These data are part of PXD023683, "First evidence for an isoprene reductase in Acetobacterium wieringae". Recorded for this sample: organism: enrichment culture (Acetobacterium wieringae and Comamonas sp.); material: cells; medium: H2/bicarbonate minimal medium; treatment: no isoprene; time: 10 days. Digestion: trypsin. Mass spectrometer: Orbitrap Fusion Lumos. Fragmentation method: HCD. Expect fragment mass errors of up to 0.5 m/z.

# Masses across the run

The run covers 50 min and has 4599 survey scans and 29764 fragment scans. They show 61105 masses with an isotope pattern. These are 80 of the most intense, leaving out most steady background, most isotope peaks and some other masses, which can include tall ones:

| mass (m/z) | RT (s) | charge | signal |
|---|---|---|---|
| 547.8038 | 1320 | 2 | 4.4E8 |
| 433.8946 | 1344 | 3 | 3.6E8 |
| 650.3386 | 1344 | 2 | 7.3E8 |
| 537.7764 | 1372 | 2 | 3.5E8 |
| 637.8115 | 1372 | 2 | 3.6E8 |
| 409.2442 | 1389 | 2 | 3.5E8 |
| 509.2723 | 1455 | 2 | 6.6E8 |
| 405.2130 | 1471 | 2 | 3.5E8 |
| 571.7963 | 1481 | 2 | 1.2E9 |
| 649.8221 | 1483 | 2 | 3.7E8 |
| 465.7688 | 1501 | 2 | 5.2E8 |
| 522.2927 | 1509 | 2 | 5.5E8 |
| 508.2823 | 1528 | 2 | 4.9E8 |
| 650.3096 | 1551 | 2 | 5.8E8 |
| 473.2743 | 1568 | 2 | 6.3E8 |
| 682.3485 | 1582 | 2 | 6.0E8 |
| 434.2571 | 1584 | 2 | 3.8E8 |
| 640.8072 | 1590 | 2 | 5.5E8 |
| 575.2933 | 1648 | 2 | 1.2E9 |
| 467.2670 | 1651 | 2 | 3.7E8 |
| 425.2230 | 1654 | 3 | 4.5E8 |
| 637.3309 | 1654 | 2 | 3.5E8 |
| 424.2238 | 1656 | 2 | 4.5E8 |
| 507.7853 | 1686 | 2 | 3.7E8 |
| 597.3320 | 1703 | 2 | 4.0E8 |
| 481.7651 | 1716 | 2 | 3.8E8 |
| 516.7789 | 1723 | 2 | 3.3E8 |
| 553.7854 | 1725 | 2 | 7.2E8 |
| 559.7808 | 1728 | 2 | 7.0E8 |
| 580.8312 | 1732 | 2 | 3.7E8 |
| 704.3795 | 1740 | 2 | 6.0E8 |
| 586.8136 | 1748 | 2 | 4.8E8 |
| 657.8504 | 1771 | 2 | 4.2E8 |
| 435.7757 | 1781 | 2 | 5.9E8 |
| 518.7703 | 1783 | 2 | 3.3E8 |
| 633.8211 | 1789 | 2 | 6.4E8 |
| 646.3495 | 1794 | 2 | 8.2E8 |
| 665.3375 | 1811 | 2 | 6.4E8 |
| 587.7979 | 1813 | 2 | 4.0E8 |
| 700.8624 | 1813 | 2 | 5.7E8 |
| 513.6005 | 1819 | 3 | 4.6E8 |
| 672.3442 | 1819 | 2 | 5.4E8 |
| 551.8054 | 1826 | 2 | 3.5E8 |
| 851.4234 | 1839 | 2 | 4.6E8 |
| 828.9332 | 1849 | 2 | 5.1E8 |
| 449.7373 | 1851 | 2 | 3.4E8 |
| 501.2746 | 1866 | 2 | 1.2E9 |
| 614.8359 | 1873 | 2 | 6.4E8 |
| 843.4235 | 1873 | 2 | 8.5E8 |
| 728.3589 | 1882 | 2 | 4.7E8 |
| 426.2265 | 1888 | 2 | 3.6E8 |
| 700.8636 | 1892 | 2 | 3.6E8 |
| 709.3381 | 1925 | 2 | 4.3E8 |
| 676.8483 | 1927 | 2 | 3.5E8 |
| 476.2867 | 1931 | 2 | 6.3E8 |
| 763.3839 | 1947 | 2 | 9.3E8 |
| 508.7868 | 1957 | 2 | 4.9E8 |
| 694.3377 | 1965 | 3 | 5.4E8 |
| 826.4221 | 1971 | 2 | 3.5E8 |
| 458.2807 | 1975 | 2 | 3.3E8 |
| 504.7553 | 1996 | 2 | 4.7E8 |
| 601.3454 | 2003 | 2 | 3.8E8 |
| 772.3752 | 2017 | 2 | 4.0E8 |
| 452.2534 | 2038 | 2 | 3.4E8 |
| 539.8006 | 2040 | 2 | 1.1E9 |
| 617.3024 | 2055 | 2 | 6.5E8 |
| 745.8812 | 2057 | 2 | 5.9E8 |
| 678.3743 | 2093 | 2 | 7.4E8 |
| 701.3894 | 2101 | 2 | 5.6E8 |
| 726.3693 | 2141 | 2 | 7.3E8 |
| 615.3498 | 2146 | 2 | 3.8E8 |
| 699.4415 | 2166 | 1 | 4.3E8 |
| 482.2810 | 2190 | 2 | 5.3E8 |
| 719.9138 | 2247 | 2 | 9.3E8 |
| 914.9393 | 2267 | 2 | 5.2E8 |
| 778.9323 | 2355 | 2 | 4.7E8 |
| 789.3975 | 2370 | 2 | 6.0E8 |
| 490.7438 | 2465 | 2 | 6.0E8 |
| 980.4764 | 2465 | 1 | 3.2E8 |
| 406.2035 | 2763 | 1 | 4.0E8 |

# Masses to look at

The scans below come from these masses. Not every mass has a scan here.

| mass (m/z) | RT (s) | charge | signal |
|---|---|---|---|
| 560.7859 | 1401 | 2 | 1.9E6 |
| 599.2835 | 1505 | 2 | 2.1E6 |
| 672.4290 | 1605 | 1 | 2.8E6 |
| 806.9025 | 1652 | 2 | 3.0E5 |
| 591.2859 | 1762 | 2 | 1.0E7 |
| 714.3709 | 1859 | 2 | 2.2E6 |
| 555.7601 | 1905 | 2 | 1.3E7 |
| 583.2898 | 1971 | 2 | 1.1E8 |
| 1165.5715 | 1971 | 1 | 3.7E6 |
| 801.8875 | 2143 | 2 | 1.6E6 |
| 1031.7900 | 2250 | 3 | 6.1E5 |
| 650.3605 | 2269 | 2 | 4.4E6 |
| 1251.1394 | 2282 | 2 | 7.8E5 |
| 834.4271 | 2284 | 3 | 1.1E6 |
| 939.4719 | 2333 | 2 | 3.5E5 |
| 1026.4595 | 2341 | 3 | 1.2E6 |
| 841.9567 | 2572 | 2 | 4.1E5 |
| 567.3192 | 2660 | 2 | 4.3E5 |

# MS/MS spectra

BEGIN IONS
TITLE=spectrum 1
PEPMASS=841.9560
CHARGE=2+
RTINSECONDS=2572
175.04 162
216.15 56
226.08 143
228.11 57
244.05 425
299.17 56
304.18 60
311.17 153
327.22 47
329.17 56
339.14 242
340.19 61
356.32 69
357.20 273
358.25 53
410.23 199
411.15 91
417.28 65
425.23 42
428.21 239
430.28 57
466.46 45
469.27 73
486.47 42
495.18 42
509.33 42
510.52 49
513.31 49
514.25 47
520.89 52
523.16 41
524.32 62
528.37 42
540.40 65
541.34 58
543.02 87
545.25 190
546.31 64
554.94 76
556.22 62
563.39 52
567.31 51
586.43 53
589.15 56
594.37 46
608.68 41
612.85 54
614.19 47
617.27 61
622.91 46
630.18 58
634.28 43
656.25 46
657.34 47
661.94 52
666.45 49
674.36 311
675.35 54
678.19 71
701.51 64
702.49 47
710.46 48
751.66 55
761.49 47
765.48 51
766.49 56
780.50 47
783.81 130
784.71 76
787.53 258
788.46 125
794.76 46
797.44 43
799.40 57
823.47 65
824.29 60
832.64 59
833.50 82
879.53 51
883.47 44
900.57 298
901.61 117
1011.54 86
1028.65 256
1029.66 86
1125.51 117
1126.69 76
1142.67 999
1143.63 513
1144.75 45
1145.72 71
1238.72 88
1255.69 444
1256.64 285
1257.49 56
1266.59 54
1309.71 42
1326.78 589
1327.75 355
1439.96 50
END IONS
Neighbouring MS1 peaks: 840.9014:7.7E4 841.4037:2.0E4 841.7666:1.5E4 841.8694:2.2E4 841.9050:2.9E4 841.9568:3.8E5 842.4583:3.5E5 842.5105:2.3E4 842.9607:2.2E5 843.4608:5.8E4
Explained peaks:
y1 175.04
a2 216.15
b2-H2O 226.08
b2 244.05
y2 304.18
a3 329.17
b3-H2O 339.14
b3 357.20
b3 M+1 358.25
b4-H2O 410.23
y3 417.28
b4 428.21
a5 513.31
b5-NH3 524.32
y4-NH3 528.37
b5 541.34
y4 545.25
y4 M+1 546.31
y5-NH3 657.34
y5 674.36
y5 M+1 675.35
b7-H2O 765.48
b7-NH3 766.49
y6 787.53
y6 M+1 788.46
b8-NH3 879.53
y7-NH3 883.47
y7 900.57
y7 M+1 901.61
y8-NH3 1011.54
y8 1028.65
y8 M+1 1029.66
y9-NH3 1125.51
y9-NH3 M+1 1126.69
y9 1142.67
y9 M+1 1143.63
y10-NH3 or a11 1238.72
y10 1255.69
y10 M+1 1256.64
y11-NH3 1309.71
y11 1326.78
y11 M+1 1327.75
y12 1439.96
Leading candidate: ENIAINQLLEQLER (almost certain, 99%)

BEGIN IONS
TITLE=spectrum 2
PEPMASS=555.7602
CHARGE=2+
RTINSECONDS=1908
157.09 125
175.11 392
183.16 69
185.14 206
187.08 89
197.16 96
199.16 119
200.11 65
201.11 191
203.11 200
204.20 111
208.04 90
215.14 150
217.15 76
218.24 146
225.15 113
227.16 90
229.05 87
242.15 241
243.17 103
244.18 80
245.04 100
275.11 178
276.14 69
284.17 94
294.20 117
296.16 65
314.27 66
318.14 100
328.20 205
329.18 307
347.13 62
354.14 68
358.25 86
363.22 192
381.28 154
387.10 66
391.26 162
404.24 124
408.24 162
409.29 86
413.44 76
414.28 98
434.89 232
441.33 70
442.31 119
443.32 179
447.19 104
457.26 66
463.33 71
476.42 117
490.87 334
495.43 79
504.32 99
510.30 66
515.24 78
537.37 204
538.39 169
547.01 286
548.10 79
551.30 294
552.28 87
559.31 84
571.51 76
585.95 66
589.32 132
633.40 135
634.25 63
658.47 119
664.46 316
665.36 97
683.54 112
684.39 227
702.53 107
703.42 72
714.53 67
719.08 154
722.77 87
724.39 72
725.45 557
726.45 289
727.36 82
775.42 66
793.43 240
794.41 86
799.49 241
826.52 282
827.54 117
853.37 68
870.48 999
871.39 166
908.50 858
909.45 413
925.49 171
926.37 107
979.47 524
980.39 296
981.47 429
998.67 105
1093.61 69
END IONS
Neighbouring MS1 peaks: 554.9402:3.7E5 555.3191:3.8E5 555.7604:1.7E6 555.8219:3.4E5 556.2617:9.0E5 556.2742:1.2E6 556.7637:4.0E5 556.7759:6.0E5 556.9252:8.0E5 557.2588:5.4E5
Explained peaks:
a2 175.11
b2-H2O 185.14
y2-NH3 187.08
b2 203.11
y2 204.20
y3 275.11
b3 318.14
y4 404.24
b4 447.19
prec-H2O^2 547.01
y5 551.30
y5 M+1 552.28
y6 664.46
y6 M+1 665.36
y7-H2O 775.42
y7 793.43
y7 M+1 794.41
y8 908.50
y8 M+1 909.45
y9 979.47
y9 M+1 980.39
Leading candidate: MADELFEAGK (almost certain, 99%)

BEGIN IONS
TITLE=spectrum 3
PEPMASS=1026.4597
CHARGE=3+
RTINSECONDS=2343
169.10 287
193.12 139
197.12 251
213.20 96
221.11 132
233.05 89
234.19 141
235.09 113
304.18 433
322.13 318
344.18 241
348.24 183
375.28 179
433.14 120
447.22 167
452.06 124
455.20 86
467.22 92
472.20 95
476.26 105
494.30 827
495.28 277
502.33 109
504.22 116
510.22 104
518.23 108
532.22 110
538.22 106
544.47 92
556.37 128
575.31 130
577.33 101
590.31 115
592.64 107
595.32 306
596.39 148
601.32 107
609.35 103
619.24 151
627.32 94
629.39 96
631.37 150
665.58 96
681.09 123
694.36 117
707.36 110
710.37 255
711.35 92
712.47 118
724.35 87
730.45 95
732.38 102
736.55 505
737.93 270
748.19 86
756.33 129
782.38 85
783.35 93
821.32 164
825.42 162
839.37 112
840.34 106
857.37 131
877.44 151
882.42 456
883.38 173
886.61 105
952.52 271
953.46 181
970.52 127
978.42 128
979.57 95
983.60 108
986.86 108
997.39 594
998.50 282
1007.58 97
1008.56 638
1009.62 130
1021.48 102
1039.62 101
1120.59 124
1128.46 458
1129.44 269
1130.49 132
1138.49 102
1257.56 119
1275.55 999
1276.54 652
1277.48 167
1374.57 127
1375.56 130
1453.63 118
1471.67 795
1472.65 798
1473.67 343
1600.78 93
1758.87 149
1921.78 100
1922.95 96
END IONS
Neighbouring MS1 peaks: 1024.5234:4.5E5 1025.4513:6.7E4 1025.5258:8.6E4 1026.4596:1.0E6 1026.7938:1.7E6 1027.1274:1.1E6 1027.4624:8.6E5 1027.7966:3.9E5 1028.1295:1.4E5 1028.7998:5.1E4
Explained peaks:
a2 193.12
b2 221.11
y2 234.19
b3-H2O 304.18
b3 322.13
b4-H2O 375.28
y4-H2O 476.26
y4 494.30
y4 M+1 495.28
b5-H2O 538.22
y5-H2O 577.33
y5 595.32
y5 M+1 596.39
b6-H2O 609.35
b6 627.32
y6 710.37
y6 M+1 711.35
b14-H2O^2 730.45
y13^2 736.55
b7 756.33
y7 825.42
b8-H2O 839.37
b8 857.37
y8 882.42
y8 M+1 883.38
b9-H2O or y17-H2O^2 952.52
b9 970.52
y9 997.39
y9 M+1 998.50
y10 1128.46
y10 M+1 1129.44
b11-H2O 1138.49
y11-H2O 1257.56
y11 1275.55
y11 M+1 1276.54
y12 1374.57
y12 M+1 1375.56
y13-H2O 1453.63
y13 1471.67
y13 M+1 1472.65
y14 1600.78
y16 1758.87
y17 1921.78
y17 M+1 1922.95
Leading candidate: GYTAYAETISVYGTEPVFMDGDDTPYSK (almost certain, 99%)

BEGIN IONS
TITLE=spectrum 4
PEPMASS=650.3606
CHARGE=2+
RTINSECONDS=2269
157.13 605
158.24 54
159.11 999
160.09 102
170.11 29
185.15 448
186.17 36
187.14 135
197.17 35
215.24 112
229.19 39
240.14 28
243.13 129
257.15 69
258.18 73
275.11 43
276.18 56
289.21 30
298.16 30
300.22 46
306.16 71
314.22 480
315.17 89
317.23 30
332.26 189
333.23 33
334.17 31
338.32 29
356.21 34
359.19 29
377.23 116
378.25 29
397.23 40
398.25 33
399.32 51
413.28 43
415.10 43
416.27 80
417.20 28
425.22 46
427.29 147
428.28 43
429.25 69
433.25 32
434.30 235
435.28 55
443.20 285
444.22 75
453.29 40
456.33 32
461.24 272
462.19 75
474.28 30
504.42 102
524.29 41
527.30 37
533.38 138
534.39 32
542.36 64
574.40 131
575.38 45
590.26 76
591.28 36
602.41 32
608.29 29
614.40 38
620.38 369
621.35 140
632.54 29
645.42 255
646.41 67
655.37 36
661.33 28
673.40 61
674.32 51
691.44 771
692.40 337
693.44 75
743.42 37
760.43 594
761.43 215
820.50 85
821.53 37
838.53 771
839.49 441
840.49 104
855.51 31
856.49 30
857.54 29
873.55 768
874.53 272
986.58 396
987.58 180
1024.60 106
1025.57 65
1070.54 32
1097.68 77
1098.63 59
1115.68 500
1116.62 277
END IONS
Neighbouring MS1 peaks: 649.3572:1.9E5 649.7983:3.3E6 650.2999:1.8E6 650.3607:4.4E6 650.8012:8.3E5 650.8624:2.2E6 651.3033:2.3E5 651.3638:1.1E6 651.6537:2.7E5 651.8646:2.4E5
Explained peaks:
a2 157.13
b2 185.15
y2-NH3 258.18
b3 314.22
y3 332.26
a4 399.32
b4 427.29
b4 M+1 428.28
y4-H2O 443.20
y4 461.24
y4 M+1 462.19
y5 574.40
y5 M+1 575.38
y6 645.42
y6 M+1 646.41
b6 655.37
y7-NH3 743.42
y7 760.43
y7 M+1 761.43
y8-H2O 855.51
y8 873.55
y8 M+1 874.53
y9 986.58
y9 M+1 987.58
y10-H2O 1097.68
y10 1115.68
y10 M+1 1116.62
Leading candidate: AIEIIDALEGQK (almost certain, 99%)

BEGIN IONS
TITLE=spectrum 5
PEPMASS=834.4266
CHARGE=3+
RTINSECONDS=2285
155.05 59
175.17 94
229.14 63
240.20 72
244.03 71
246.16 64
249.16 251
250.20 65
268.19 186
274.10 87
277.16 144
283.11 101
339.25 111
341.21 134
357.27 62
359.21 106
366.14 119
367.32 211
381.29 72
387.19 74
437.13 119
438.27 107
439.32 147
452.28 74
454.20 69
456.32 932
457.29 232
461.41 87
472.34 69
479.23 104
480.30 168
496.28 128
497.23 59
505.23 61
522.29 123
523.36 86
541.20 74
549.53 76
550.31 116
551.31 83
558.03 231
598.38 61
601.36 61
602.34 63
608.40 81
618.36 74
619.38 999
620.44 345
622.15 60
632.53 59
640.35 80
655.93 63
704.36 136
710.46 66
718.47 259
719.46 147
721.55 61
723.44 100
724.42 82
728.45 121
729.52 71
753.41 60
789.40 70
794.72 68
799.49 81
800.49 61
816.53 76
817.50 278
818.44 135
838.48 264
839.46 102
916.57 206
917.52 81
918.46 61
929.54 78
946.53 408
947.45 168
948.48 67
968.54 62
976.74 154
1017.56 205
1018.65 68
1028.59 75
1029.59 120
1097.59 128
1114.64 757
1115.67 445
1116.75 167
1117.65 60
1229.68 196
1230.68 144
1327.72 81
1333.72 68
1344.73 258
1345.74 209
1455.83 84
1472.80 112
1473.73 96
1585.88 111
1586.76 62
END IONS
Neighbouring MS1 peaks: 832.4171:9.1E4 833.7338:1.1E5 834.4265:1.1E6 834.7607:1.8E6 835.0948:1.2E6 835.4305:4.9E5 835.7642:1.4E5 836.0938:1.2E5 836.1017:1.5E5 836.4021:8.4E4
Explained peaks:
y1 175.17
y2 246.16
a2 249.16
b2 277.16
y3-H2O 341.21
y3 359.21
y4-NH3 439.32
y4 456.32
y4 M+1 457.29
b4 479.23
a5 522.29
b5 550.31
y10^2 558.03
y5-H2O 601.36
y5-NH3 602.34
y5 619.38
y5 M+1 620.44
b7 704.36
y6 718.47
y6 M+1 719.46
a8 789.40
b8-H2O 799.49
b8 817.50
b8 M+1 818.44
b9 916.57
b9 M+1 917.52
y8-NH3 929.54
y8 946.53
y8 M+1 947.45
y18^2 976.74
y9 1017.56
y9 M+1 1018.65
b10 1029.59
y10-NH3 1097.59
y10 1114.64
y10 M+1 1115.67
y11 1229.68
y11 M+1 1230.68
y12 1344.73
y12 M+1 1345.74
y13 1472.80
y13 M+1 1473.73
y14 1585.88
y14 M+1 1586.76
Leading candidate: LYSDAPGIVLQDDPANNVYPLAR (almost certain, 99%)

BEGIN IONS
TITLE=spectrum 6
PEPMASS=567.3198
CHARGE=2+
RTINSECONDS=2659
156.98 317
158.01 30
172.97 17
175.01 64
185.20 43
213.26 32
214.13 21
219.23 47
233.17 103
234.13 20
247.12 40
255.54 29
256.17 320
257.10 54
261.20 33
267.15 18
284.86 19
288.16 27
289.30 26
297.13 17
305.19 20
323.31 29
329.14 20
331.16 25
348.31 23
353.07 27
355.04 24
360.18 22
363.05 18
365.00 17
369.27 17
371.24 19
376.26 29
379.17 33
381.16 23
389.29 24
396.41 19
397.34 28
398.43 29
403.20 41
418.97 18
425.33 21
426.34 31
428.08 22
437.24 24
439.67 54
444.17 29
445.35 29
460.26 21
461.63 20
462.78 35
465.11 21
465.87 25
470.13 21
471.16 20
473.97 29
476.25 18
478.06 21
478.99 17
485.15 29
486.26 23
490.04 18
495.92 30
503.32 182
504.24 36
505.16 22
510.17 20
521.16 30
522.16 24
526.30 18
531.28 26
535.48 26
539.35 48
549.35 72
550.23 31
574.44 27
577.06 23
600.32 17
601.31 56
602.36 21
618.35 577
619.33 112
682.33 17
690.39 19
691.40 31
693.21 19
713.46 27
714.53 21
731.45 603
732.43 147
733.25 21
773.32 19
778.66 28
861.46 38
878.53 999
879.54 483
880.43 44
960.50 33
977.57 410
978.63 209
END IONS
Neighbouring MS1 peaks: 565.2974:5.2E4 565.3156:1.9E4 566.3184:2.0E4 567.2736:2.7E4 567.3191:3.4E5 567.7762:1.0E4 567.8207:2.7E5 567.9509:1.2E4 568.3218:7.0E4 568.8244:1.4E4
Explained peaks:
b1 156.98
b2 256.17
y2 288.16
y3 389.29
b3 403.20
y4 503.32
y4 M+1 504.24
y5-NH3 601.31
y5-NH3 M+1 602.36
y5 618.35
y5 M+1 619.33
y6-H2O 713.46
y6 731.45
y6 M+1 732.43
y7-NH3 861.46
y7 878.53
y7 M+1 879.54
y8-NH3 960.50
y8 977.57
y8 M+1 978.63
Leading candidate: [Carbamyl]-IVFIDNTLR (highly likely, 90%)

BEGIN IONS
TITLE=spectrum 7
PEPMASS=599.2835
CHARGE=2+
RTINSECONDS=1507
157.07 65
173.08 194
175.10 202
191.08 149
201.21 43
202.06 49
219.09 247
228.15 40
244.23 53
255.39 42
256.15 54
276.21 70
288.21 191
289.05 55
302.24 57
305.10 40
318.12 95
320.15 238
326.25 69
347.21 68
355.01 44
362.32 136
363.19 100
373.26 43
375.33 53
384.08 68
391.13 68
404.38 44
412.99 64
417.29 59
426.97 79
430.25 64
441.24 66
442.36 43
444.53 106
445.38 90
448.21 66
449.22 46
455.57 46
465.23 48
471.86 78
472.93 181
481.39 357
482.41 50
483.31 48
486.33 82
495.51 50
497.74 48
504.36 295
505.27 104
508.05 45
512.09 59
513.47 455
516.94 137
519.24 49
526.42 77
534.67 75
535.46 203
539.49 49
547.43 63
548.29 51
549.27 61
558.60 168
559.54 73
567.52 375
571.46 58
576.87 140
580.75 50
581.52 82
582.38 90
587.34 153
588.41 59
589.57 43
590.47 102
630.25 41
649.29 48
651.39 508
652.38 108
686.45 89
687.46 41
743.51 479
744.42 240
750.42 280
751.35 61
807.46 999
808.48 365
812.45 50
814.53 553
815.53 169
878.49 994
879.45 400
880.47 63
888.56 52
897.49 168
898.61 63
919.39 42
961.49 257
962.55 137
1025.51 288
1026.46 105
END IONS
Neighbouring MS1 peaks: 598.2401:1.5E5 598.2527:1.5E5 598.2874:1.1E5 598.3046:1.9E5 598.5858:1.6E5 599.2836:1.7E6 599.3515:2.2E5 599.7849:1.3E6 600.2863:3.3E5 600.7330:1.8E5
Explained peaks:
b2 173.08
y1 175.10
y2 288.21
b3-H2O 302.24
b3 320.15
b4-H2O 373.26
b4 391.13
y3 417.29
b5-H2O 430.25
b5 448.21
y4-H2O 486.33
y4 504.36
y4 M+1 505.27
y9^2 513.47
b6 547.43
prec-H2O^2 590.47
y5 651.39
y5 M+1 652.38
y6 750.42
y6 M+1 751.35
y7 807.46
y7 M+1 808.48
y8 878.49
y8 M+1 879.45
y9 1025.51
y9 M+1 1026.46
Leading candidate: TAM[Oxidation]AGVM[Oxidation]SEIR (almost certain, 99%)

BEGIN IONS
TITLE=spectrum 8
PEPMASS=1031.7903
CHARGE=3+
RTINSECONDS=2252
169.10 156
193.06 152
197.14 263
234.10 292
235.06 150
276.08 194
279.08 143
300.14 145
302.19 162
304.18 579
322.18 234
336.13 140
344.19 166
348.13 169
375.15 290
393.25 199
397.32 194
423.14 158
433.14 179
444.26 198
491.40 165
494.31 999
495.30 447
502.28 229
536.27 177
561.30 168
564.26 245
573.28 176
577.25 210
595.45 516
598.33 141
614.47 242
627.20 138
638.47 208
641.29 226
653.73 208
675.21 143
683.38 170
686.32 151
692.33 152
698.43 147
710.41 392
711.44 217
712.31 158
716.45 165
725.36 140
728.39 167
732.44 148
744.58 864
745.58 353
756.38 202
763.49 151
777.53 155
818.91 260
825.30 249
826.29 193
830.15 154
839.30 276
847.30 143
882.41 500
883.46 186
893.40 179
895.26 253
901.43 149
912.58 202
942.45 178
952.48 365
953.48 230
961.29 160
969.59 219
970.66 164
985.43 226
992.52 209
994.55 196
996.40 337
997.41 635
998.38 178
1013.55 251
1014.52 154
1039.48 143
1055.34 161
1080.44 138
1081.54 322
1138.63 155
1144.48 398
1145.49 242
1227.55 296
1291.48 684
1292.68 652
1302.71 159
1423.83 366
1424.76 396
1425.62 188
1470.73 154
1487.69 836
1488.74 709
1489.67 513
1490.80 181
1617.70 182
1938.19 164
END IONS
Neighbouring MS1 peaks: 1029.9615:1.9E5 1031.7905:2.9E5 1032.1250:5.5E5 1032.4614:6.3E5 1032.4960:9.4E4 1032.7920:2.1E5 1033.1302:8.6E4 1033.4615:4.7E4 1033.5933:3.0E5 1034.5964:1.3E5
Against scan 3, this peptide measures about 15.99 Da heavier. Recurring here: scan 3's b7, y2, y4, y5, y6, y7, y8 and y9. Shifted by that mass, divided by the ion's charge: scan 3's y10 to 1144.48, y11 to 1291.48, y13 to 1487.69, y13^2 to 744.58.
Explained peaks:
a2 193.06
y2 234.10
b3-H2O 304.18
b3 322.18
b4-H2O 375.15
b4 393.25
y3 397.32
y4 494.31
y4 M+1 495.30
y5 595.45
b6 627.20
y6-H2O 692.33
y6 710.41
y6 M+1 711.44
a7 728.39
y13^2 744.58
b7 756.38
y7 825.30
b8-H2O 839.30
y8 882.41
y8 M+1 883.46
a9 942.45
b9-H2O 952.48
b9-H2O M+1 953.48
y17^2 969.59
y9 997.41
y9 M+1 998.38
b10-H2O 1039.48
b11-H2O 1138.63
y10 1144.48
y10 M+1 1145.49
y11 1291.48
y11 M+1 1292.68
y13 1487.69
y13 M+1 1488.74
Leading candidate: GYTAYAETISVYGTEPVFM[Oxidation]DGDDTPYSK (almost certain, 99%)

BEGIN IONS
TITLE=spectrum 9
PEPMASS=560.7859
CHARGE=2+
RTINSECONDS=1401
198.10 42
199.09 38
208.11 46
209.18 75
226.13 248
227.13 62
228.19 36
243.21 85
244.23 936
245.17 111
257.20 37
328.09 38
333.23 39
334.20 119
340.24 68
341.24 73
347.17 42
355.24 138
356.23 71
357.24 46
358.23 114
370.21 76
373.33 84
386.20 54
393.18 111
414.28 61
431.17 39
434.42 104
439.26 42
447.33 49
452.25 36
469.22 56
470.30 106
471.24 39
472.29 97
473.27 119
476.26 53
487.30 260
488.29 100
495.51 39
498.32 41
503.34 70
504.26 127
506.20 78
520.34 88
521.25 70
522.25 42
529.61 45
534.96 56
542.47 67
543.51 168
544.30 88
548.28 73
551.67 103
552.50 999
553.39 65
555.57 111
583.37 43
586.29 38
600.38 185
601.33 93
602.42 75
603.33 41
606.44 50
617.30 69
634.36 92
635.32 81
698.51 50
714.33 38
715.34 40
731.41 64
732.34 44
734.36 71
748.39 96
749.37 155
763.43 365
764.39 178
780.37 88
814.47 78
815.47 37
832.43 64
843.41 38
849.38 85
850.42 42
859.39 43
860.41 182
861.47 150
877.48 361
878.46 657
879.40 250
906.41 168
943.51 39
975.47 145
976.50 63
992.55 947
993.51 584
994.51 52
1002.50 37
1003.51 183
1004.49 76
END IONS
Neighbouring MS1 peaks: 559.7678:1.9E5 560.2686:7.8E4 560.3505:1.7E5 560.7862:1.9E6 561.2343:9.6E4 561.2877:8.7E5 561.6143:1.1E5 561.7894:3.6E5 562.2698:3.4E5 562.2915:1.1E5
Explained peaks:
b2-NH3 226.13
b2 243.21
y2 244.23
b3-H2O 340.24
b3-NH3 341.24
y3-H2O 355.24
b3 358.23
y3 373.33
y4-NH3 470.30
y4-NH3 M+1 471.24
y4 487.30
y4 M+1 488.29
b4-H2O 503.34
b4-NH3 504.26
y5-NH3 583.37
y5 600.38
y5 M+1 601.33
b5-NH3 617.30
b5 634.36
b6-NH3 731.41
b6 748.39
y6 763.43
y6 M+1 764.39
b7-H2O 859.39
b7-NH3 or y7-H2O 860.41
b7 877.48
y7 878.46
y7 M+1 879.40
y8-NH3 975.47
y8-NH3 M+1 976.50
y8 992.55
y8 M+1 993.51
Leading candidate: KNDYINEPK (almost certain, 99%)

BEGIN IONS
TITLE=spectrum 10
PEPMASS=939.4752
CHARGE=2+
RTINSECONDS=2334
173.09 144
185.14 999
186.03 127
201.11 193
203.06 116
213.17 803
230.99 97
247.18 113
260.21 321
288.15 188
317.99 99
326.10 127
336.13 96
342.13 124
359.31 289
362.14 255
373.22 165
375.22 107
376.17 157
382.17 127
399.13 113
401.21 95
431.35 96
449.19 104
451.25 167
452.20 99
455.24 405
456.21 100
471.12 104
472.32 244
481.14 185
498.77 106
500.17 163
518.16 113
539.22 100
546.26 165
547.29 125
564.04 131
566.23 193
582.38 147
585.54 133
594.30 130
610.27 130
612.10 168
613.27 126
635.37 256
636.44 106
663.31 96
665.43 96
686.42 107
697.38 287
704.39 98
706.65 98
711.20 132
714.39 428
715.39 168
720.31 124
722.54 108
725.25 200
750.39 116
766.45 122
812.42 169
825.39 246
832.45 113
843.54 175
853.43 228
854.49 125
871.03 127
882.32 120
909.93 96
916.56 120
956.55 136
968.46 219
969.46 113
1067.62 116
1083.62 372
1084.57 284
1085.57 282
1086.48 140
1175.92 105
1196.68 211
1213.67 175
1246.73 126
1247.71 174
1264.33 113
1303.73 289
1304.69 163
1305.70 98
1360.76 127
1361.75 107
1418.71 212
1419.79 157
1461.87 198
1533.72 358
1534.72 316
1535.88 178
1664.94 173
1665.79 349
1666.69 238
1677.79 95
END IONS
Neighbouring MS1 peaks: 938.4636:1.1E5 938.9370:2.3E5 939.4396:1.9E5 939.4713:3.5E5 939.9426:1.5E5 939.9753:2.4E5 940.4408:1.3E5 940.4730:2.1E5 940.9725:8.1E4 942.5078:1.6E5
Explained peaks:
a2 173.09
b2 201.11
y2 or a3 260.21
b3 288.15
y3 373.22
b4-H2O 399.13
b5-H2O 500.17
b5 518.16
b6 665.43
y6-NH3 697.38
y6 714.39
y6 M+1 715.39
y7 843.54
y8 956.55
y10 1213.67
y11 1360.76
y11 M+1 1361.75
y12 1461.87
y14 1677.79
Leading candidate: SLSETFQEIEPEDLIK (almost certain, 99%)

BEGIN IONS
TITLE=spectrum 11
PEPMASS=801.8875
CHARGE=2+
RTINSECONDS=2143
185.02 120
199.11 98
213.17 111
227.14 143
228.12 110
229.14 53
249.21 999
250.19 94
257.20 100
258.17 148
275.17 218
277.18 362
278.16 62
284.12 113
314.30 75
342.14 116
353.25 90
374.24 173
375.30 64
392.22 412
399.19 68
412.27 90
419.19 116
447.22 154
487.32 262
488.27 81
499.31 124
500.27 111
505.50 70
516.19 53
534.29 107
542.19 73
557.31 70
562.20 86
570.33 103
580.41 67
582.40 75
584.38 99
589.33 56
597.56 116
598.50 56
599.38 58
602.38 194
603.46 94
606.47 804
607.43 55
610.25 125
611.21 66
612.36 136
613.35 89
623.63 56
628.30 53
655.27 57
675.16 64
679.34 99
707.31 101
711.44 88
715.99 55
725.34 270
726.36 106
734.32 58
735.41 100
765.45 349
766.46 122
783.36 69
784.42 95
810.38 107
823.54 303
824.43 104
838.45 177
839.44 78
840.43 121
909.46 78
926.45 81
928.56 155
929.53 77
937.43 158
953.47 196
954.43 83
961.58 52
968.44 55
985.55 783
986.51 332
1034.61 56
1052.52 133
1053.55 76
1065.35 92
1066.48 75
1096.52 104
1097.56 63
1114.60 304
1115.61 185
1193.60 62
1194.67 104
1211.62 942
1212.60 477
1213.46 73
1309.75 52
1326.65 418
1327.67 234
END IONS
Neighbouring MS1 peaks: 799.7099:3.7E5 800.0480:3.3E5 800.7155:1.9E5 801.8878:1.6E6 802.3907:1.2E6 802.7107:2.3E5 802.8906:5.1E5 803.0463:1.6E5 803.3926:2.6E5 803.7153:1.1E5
Explained peaks:
a2 249.21
y2-H2O 257.20
y2-NH3 258.17
y2 275.17
b2 277.18
y3 or b3-H2O 374.24
b3 392.22
y4 487.32
y4 M+1 488.27
y5-H2O 584.38
y5 602.38
y5 M+1 603.46
y10^2 606.47
y6 765.45
y6 M+1 766.46
a7 810.38
b7 838.45
b7 M+1 839.44
y7 928.56
y7 M+1 929.53
y8-NH3 968.44
y8 985.55
y8 M+1 986.51
y9-H2O 1096.52
y9 1114.60
y9 M+1 1115.61
y10-H2O 1193.60
y10 1211.62
y10 M+1 1212.60
y11 1326.65
y11 M+1 1327.67
Leading candidate: YLDPEGYYDLVQK (almost certain, 99%)

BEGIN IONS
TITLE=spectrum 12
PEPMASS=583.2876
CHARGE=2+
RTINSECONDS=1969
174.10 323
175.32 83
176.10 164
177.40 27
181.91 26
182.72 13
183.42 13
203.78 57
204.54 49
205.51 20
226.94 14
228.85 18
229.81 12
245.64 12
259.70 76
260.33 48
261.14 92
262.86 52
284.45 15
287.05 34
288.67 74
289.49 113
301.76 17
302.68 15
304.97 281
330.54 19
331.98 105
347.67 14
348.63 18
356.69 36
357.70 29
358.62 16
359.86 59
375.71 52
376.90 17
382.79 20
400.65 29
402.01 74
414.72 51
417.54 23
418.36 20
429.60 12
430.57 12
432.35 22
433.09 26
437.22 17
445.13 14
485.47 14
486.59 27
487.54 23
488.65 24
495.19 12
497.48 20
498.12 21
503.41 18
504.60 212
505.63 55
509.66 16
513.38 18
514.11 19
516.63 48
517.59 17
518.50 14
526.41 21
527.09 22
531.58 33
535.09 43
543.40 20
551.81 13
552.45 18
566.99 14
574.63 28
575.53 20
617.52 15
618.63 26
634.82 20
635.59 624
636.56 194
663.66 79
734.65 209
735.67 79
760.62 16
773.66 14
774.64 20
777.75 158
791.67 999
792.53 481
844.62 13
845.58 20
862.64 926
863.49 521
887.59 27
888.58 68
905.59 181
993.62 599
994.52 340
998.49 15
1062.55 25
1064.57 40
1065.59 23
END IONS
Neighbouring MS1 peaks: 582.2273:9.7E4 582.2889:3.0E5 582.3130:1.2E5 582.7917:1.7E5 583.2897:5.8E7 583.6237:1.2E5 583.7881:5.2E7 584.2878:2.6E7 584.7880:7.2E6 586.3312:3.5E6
Relative to scan 7, the neutral mass is about 31.99 Da lighter. Recurring here: that scan's y1, y3 and y4. Moved by the same mass: that scan's y9 to 993.62.
Explained peaks:
y1 175.32
y3 417.54
b5 432.35
y4-H2O 486.59
y4 504.60
y4 M+1 505.63
b6 531.58
prec-H2O^2 574.63
y5 635.59
y5 M+1 636.56
y6 734.65
y6 M+1 735.67
y7-NH3 774.64
y7 791.67
y7 M+1 792.53
y8 862.64
y8 M+1 863.49
y9 993.62
y9 M+1 994.52
Leading candidate: TAMAGVMSEIR (almost certain, 99%)

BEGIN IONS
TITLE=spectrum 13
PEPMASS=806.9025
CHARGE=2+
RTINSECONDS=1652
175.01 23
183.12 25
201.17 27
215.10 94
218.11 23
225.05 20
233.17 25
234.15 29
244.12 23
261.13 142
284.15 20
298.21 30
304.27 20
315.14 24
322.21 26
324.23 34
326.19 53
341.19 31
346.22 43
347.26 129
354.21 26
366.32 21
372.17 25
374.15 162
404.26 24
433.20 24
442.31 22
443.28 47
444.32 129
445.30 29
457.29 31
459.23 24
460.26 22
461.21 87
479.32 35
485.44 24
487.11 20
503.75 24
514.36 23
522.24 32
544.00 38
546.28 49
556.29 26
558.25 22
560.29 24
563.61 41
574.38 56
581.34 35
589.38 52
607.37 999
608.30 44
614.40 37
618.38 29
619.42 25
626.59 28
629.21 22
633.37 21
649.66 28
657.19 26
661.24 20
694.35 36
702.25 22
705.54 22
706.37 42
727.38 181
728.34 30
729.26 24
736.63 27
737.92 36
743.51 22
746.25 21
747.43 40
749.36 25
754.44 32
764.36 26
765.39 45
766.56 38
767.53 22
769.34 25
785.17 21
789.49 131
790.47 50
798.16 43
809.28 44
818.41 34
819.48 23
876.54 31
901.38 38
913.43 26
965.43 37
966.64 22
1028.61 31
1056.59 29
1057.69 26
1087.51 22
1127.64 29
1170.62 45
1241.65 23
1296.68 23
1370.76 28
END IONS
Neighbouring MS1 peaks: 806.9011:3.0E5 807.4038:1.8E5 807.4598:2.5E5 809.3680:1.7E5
Explained peaks:
y2-NH3 201.17
a2 215.10
y2 218.11
y3 347.26
b3-H2O 354.21
b3 372.17
y7-H2O^2 374.15
b4 443.28
y4 444.32
y4 M+1 445.30
y5 581.34
y6 694.35
y7-H2O 747.43
y7 765.39
y8-NH3 876.54
b8-H2O 901.38
y9 1056.59
y10 1170.62
y11 1241.65
y12 1370.76
Leading candidate: EIEANYQAIHPEAK (almost certain, 99%)

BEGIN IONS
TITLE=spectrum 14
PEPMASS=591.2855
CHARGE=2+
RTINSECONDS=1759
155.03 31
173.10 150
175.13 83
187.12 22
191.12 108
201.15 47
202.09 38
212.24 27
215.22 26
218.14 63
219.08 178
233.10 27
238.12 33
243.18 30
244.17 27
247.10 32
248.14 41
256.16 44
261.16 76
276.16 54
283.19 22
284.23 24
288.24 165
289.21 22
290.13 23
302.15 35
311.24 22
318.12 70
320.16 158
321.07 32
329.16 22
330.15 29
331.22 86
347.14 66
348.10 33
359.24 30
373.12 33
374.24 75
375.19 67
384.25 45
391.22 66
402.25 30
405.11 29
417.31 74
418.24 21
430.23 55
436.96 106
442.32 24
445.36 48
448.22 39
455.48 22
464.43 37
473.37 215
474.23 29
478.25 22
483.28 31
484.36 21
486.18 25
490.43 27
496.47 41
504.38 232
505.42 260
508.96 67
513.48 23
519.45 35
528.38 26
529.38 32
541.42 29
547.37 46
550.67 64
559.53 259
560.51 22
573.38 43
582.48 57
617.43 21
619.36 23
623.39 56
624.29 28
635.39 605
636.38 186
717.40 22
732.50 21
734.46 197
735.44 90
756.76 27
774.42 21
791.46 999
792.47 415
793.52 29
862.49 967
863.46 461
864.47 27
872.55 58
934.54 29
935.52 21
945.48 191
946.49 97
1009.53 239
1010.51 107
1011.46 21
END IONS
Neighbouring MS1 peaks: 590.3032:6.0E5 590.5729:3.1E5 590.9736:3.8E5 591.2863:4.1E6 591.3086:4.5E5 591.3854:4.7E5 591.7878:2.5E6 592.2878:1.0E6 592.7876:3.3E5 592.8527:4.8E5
Compared with scan 7, the neutral mass is about 16.00 Da lighter. Recurring here: scan 7's b3, b4, b5, b6, y1, y2, y3 and y4. Moved by the same mass: that scan's y5 to 635.39, y6 to 734.46, y7 to 791.46, y8 to 862.49, y9 to 1009.53.
Explained peaks:
b2-H2O 155.03
b2 173.10
y1 175.13
y2 288.24
b3-H2O 302.15
b3 320.16
b4-H2O 373.12
b4 391.22
y3 417.31
y3 M+1 418.24
b5-H2O 430.23
b5 448.22
y4 504.38
y9^2 505.42
b6-H2O 529.38
b6 547.37
y5-H2O 617.43
y5 635.39
y5 M+1 636.38
y6-NH3 717.40
y6 734.46
y6 M+1 735.44
y7-NH3 774.42
y7 791.46
y7 M+1 792.47
y8 862.49
y8 M+1 863.46
y9 1009.53
y9 M+1 1010.51
Leading candidate: TAM[Oxidation]AGVMSEIR (almost certain, 99%)

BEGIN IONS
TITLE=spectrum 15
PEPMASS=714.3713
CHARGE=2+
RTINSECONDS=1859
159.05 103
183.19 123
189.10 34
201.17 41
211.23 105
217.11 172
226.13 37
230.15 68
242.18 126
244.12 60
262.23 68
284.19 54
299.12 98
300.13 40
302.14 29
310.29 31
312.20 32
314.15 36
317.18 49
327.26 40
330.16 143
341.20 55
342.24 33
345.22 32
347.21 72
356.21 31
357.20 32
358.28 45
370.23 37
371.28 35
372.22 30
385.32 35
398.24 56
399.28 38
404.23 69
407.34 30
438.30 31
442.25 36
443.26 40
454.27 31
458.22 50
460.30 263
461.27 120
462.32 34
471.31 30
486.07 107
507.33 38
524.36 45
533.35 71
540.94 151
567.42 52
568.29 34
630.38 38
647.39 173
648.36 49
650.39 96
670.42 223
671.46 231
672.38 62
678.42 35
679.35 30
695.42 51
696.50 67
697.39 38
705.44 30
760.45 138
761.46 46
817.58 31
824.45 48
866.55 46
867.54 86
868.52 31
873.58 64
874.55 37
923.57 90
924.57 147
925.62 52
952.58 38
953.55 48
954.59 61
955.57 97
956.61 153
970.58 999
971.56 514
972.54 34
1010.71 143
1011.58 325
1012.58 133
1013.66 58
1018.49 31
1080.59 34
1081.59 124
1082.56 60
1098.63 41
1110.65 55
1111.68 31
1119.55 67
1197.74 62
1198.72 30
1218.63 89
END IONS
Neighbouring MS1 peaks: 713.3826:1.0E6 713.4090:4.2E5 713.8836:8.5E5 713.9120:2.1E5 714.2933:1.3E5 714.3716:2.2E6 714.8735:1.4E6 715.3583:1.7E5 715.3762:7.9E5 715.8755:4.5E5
Explained peaks:
a2 189.10
b2 217.11
a3 302.14
b3-H2O 312.20
b3 330.16
y3 347.21
y4 404.23
b4 458.22
y9^2 486.07
y5 533.35
y10-H2O^2 540.94
y6-NH3 630.38
y6 647.39
y6 M+1 648.36
b6-H2O 650.39
y7 760.45
y7 M+1 761.46
a8 867.54
y8 873.58
y8 M+1 874.55
y9-H2O 952.58
y9-NH3 953.55
y9 970.58
y9 M+1 971.56
y10-H2O 1080.59
b10 1081.59
b10 M+1 1082.56
y10 1098.63
Leading candidate: TDIQPLINEGAEK (almost certain, 99%)

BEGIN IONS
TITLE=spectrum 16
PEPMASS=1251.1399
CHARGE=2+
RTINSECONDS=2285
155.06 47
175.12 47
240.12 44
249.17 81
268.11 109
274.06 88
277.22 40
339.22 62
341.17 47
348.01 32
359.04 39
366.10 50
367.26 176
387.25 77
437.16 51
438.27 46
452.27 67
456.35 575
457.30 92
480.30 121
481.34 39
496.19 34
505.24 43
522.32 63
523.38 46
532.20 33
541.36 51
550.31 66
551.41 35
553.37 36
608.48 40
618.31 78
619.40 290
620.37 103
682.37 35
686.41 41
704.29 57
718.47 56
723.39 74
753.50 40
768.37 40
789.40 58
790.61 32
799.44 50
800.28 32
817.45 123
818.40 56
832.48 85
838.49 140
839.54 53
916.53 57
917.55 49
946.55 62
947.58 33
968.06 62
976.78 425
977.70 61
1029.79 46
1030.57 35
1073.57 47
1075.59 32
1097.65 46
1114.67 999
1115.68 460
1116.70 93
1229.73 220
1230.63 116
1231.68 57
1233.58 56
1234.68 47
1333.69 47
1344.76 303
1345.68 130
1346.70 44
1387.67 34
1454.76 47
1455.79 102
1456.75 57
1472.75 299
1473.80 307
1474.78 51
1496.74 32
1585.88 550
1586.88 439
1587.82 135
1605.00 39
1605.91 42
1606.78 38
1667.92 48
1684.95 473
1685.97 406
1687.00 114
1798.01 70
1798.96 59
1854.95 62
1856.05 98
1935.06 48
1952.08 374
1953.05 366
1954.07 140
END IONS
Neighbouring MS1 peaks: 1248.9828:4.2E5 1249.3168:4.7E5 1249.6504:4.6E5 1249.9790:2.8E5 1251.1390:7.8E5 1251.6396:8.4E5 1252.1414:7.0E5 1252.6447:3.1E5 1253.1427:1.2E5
The same neutral mass as scan 5, in a different charge state and at about the same time. Shared peaks include scan 5's y6, y8, y10, y11, y12, y13, y14 and y18^2.
Explained peaks:
y1 175.12
a2 249.17
b2 277.22
y4 456.35
y4 M+1 457.30
a5 522.32
b5-H2O 532.20
b5 550.31
y5 619.40
y5 M+1 620.37
b7-H2O 686.41
b7 704.29
y6 718.47
a8 789.40
b8-H2O 799.44
b8-H2O M+1 800.28
b8 817.45
b8 M+1 818.40
y7 832.48
b9 916.53
y8 946.55
y8 M+1 947.58
y18^2 976.78
y10-NH3 1097.65
y10 1114.67
y10 M+1 1115.68
y11 1229.73
y11 M+1 1230.63
y12 1344.76
y12 M+1 1345.68
b13 1387.67
y13-H2O 1454.76
y13-NH3 1455.79
y13 1472.75
y13 M+1 1473.80
y14 1585.88
y14 M+1 1586.88
y15-NH3 1667.92
y15 1684.95
y15 M+1 1685.97
y16 1798.01
y16 M+1 1798.96
y18-NH3 1935.06
y18 1952.08
y18 M+1 1953.05
Leading candidate: LYSDAPGIVLQDDPANNVYPLAR (almost certain, 99%)

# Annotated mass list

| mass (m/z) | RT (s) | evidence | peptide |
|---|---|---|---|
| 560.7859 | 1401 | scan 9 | KNDYINEPK |
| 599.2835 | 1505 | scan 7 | TAM[Oxidation]AGVM[Oxidation]SEIR |
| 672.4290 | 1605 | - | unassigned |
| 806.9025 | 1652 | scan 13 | EIEANYQAIHPEAK |
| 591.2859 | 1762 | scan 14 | TAM[Oxidation]AGVMSEIR |
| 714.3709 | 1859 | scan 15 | TDIQPLINEGAEK |
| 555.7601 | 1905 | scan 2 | MADELFEAGK |
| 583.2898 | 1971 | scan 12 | TAMAGVMSEIR |
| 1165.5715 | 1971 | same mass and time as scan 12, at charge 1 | TAMAGVMSEIR |
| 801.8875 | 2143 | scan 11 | YLDPEGYYDLVQK |
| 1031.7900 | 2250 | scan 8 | GYTAYAETISVYGTEPVFM[Oxidation]DGDDTPYSK |
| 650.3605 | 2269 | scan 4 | AIEIIDALEGQK |
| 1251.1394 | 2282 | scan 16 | LYSDAPGIVLQDDPANNVYPLAR |
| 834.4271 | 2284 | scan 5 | LYSDAPGIVLQDDPANNVYPLAR |
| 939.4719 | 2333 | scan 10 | SLSETFQEIEPEDLIK |
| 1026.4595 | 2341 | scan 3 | GYTAYAETISVYGTEPVFMDGDDTPYSK |
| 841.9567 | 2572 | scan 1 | ENIAINQLLEQLER |
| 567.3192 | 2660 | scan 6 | [Carbamyl]-IVFIDNTLR |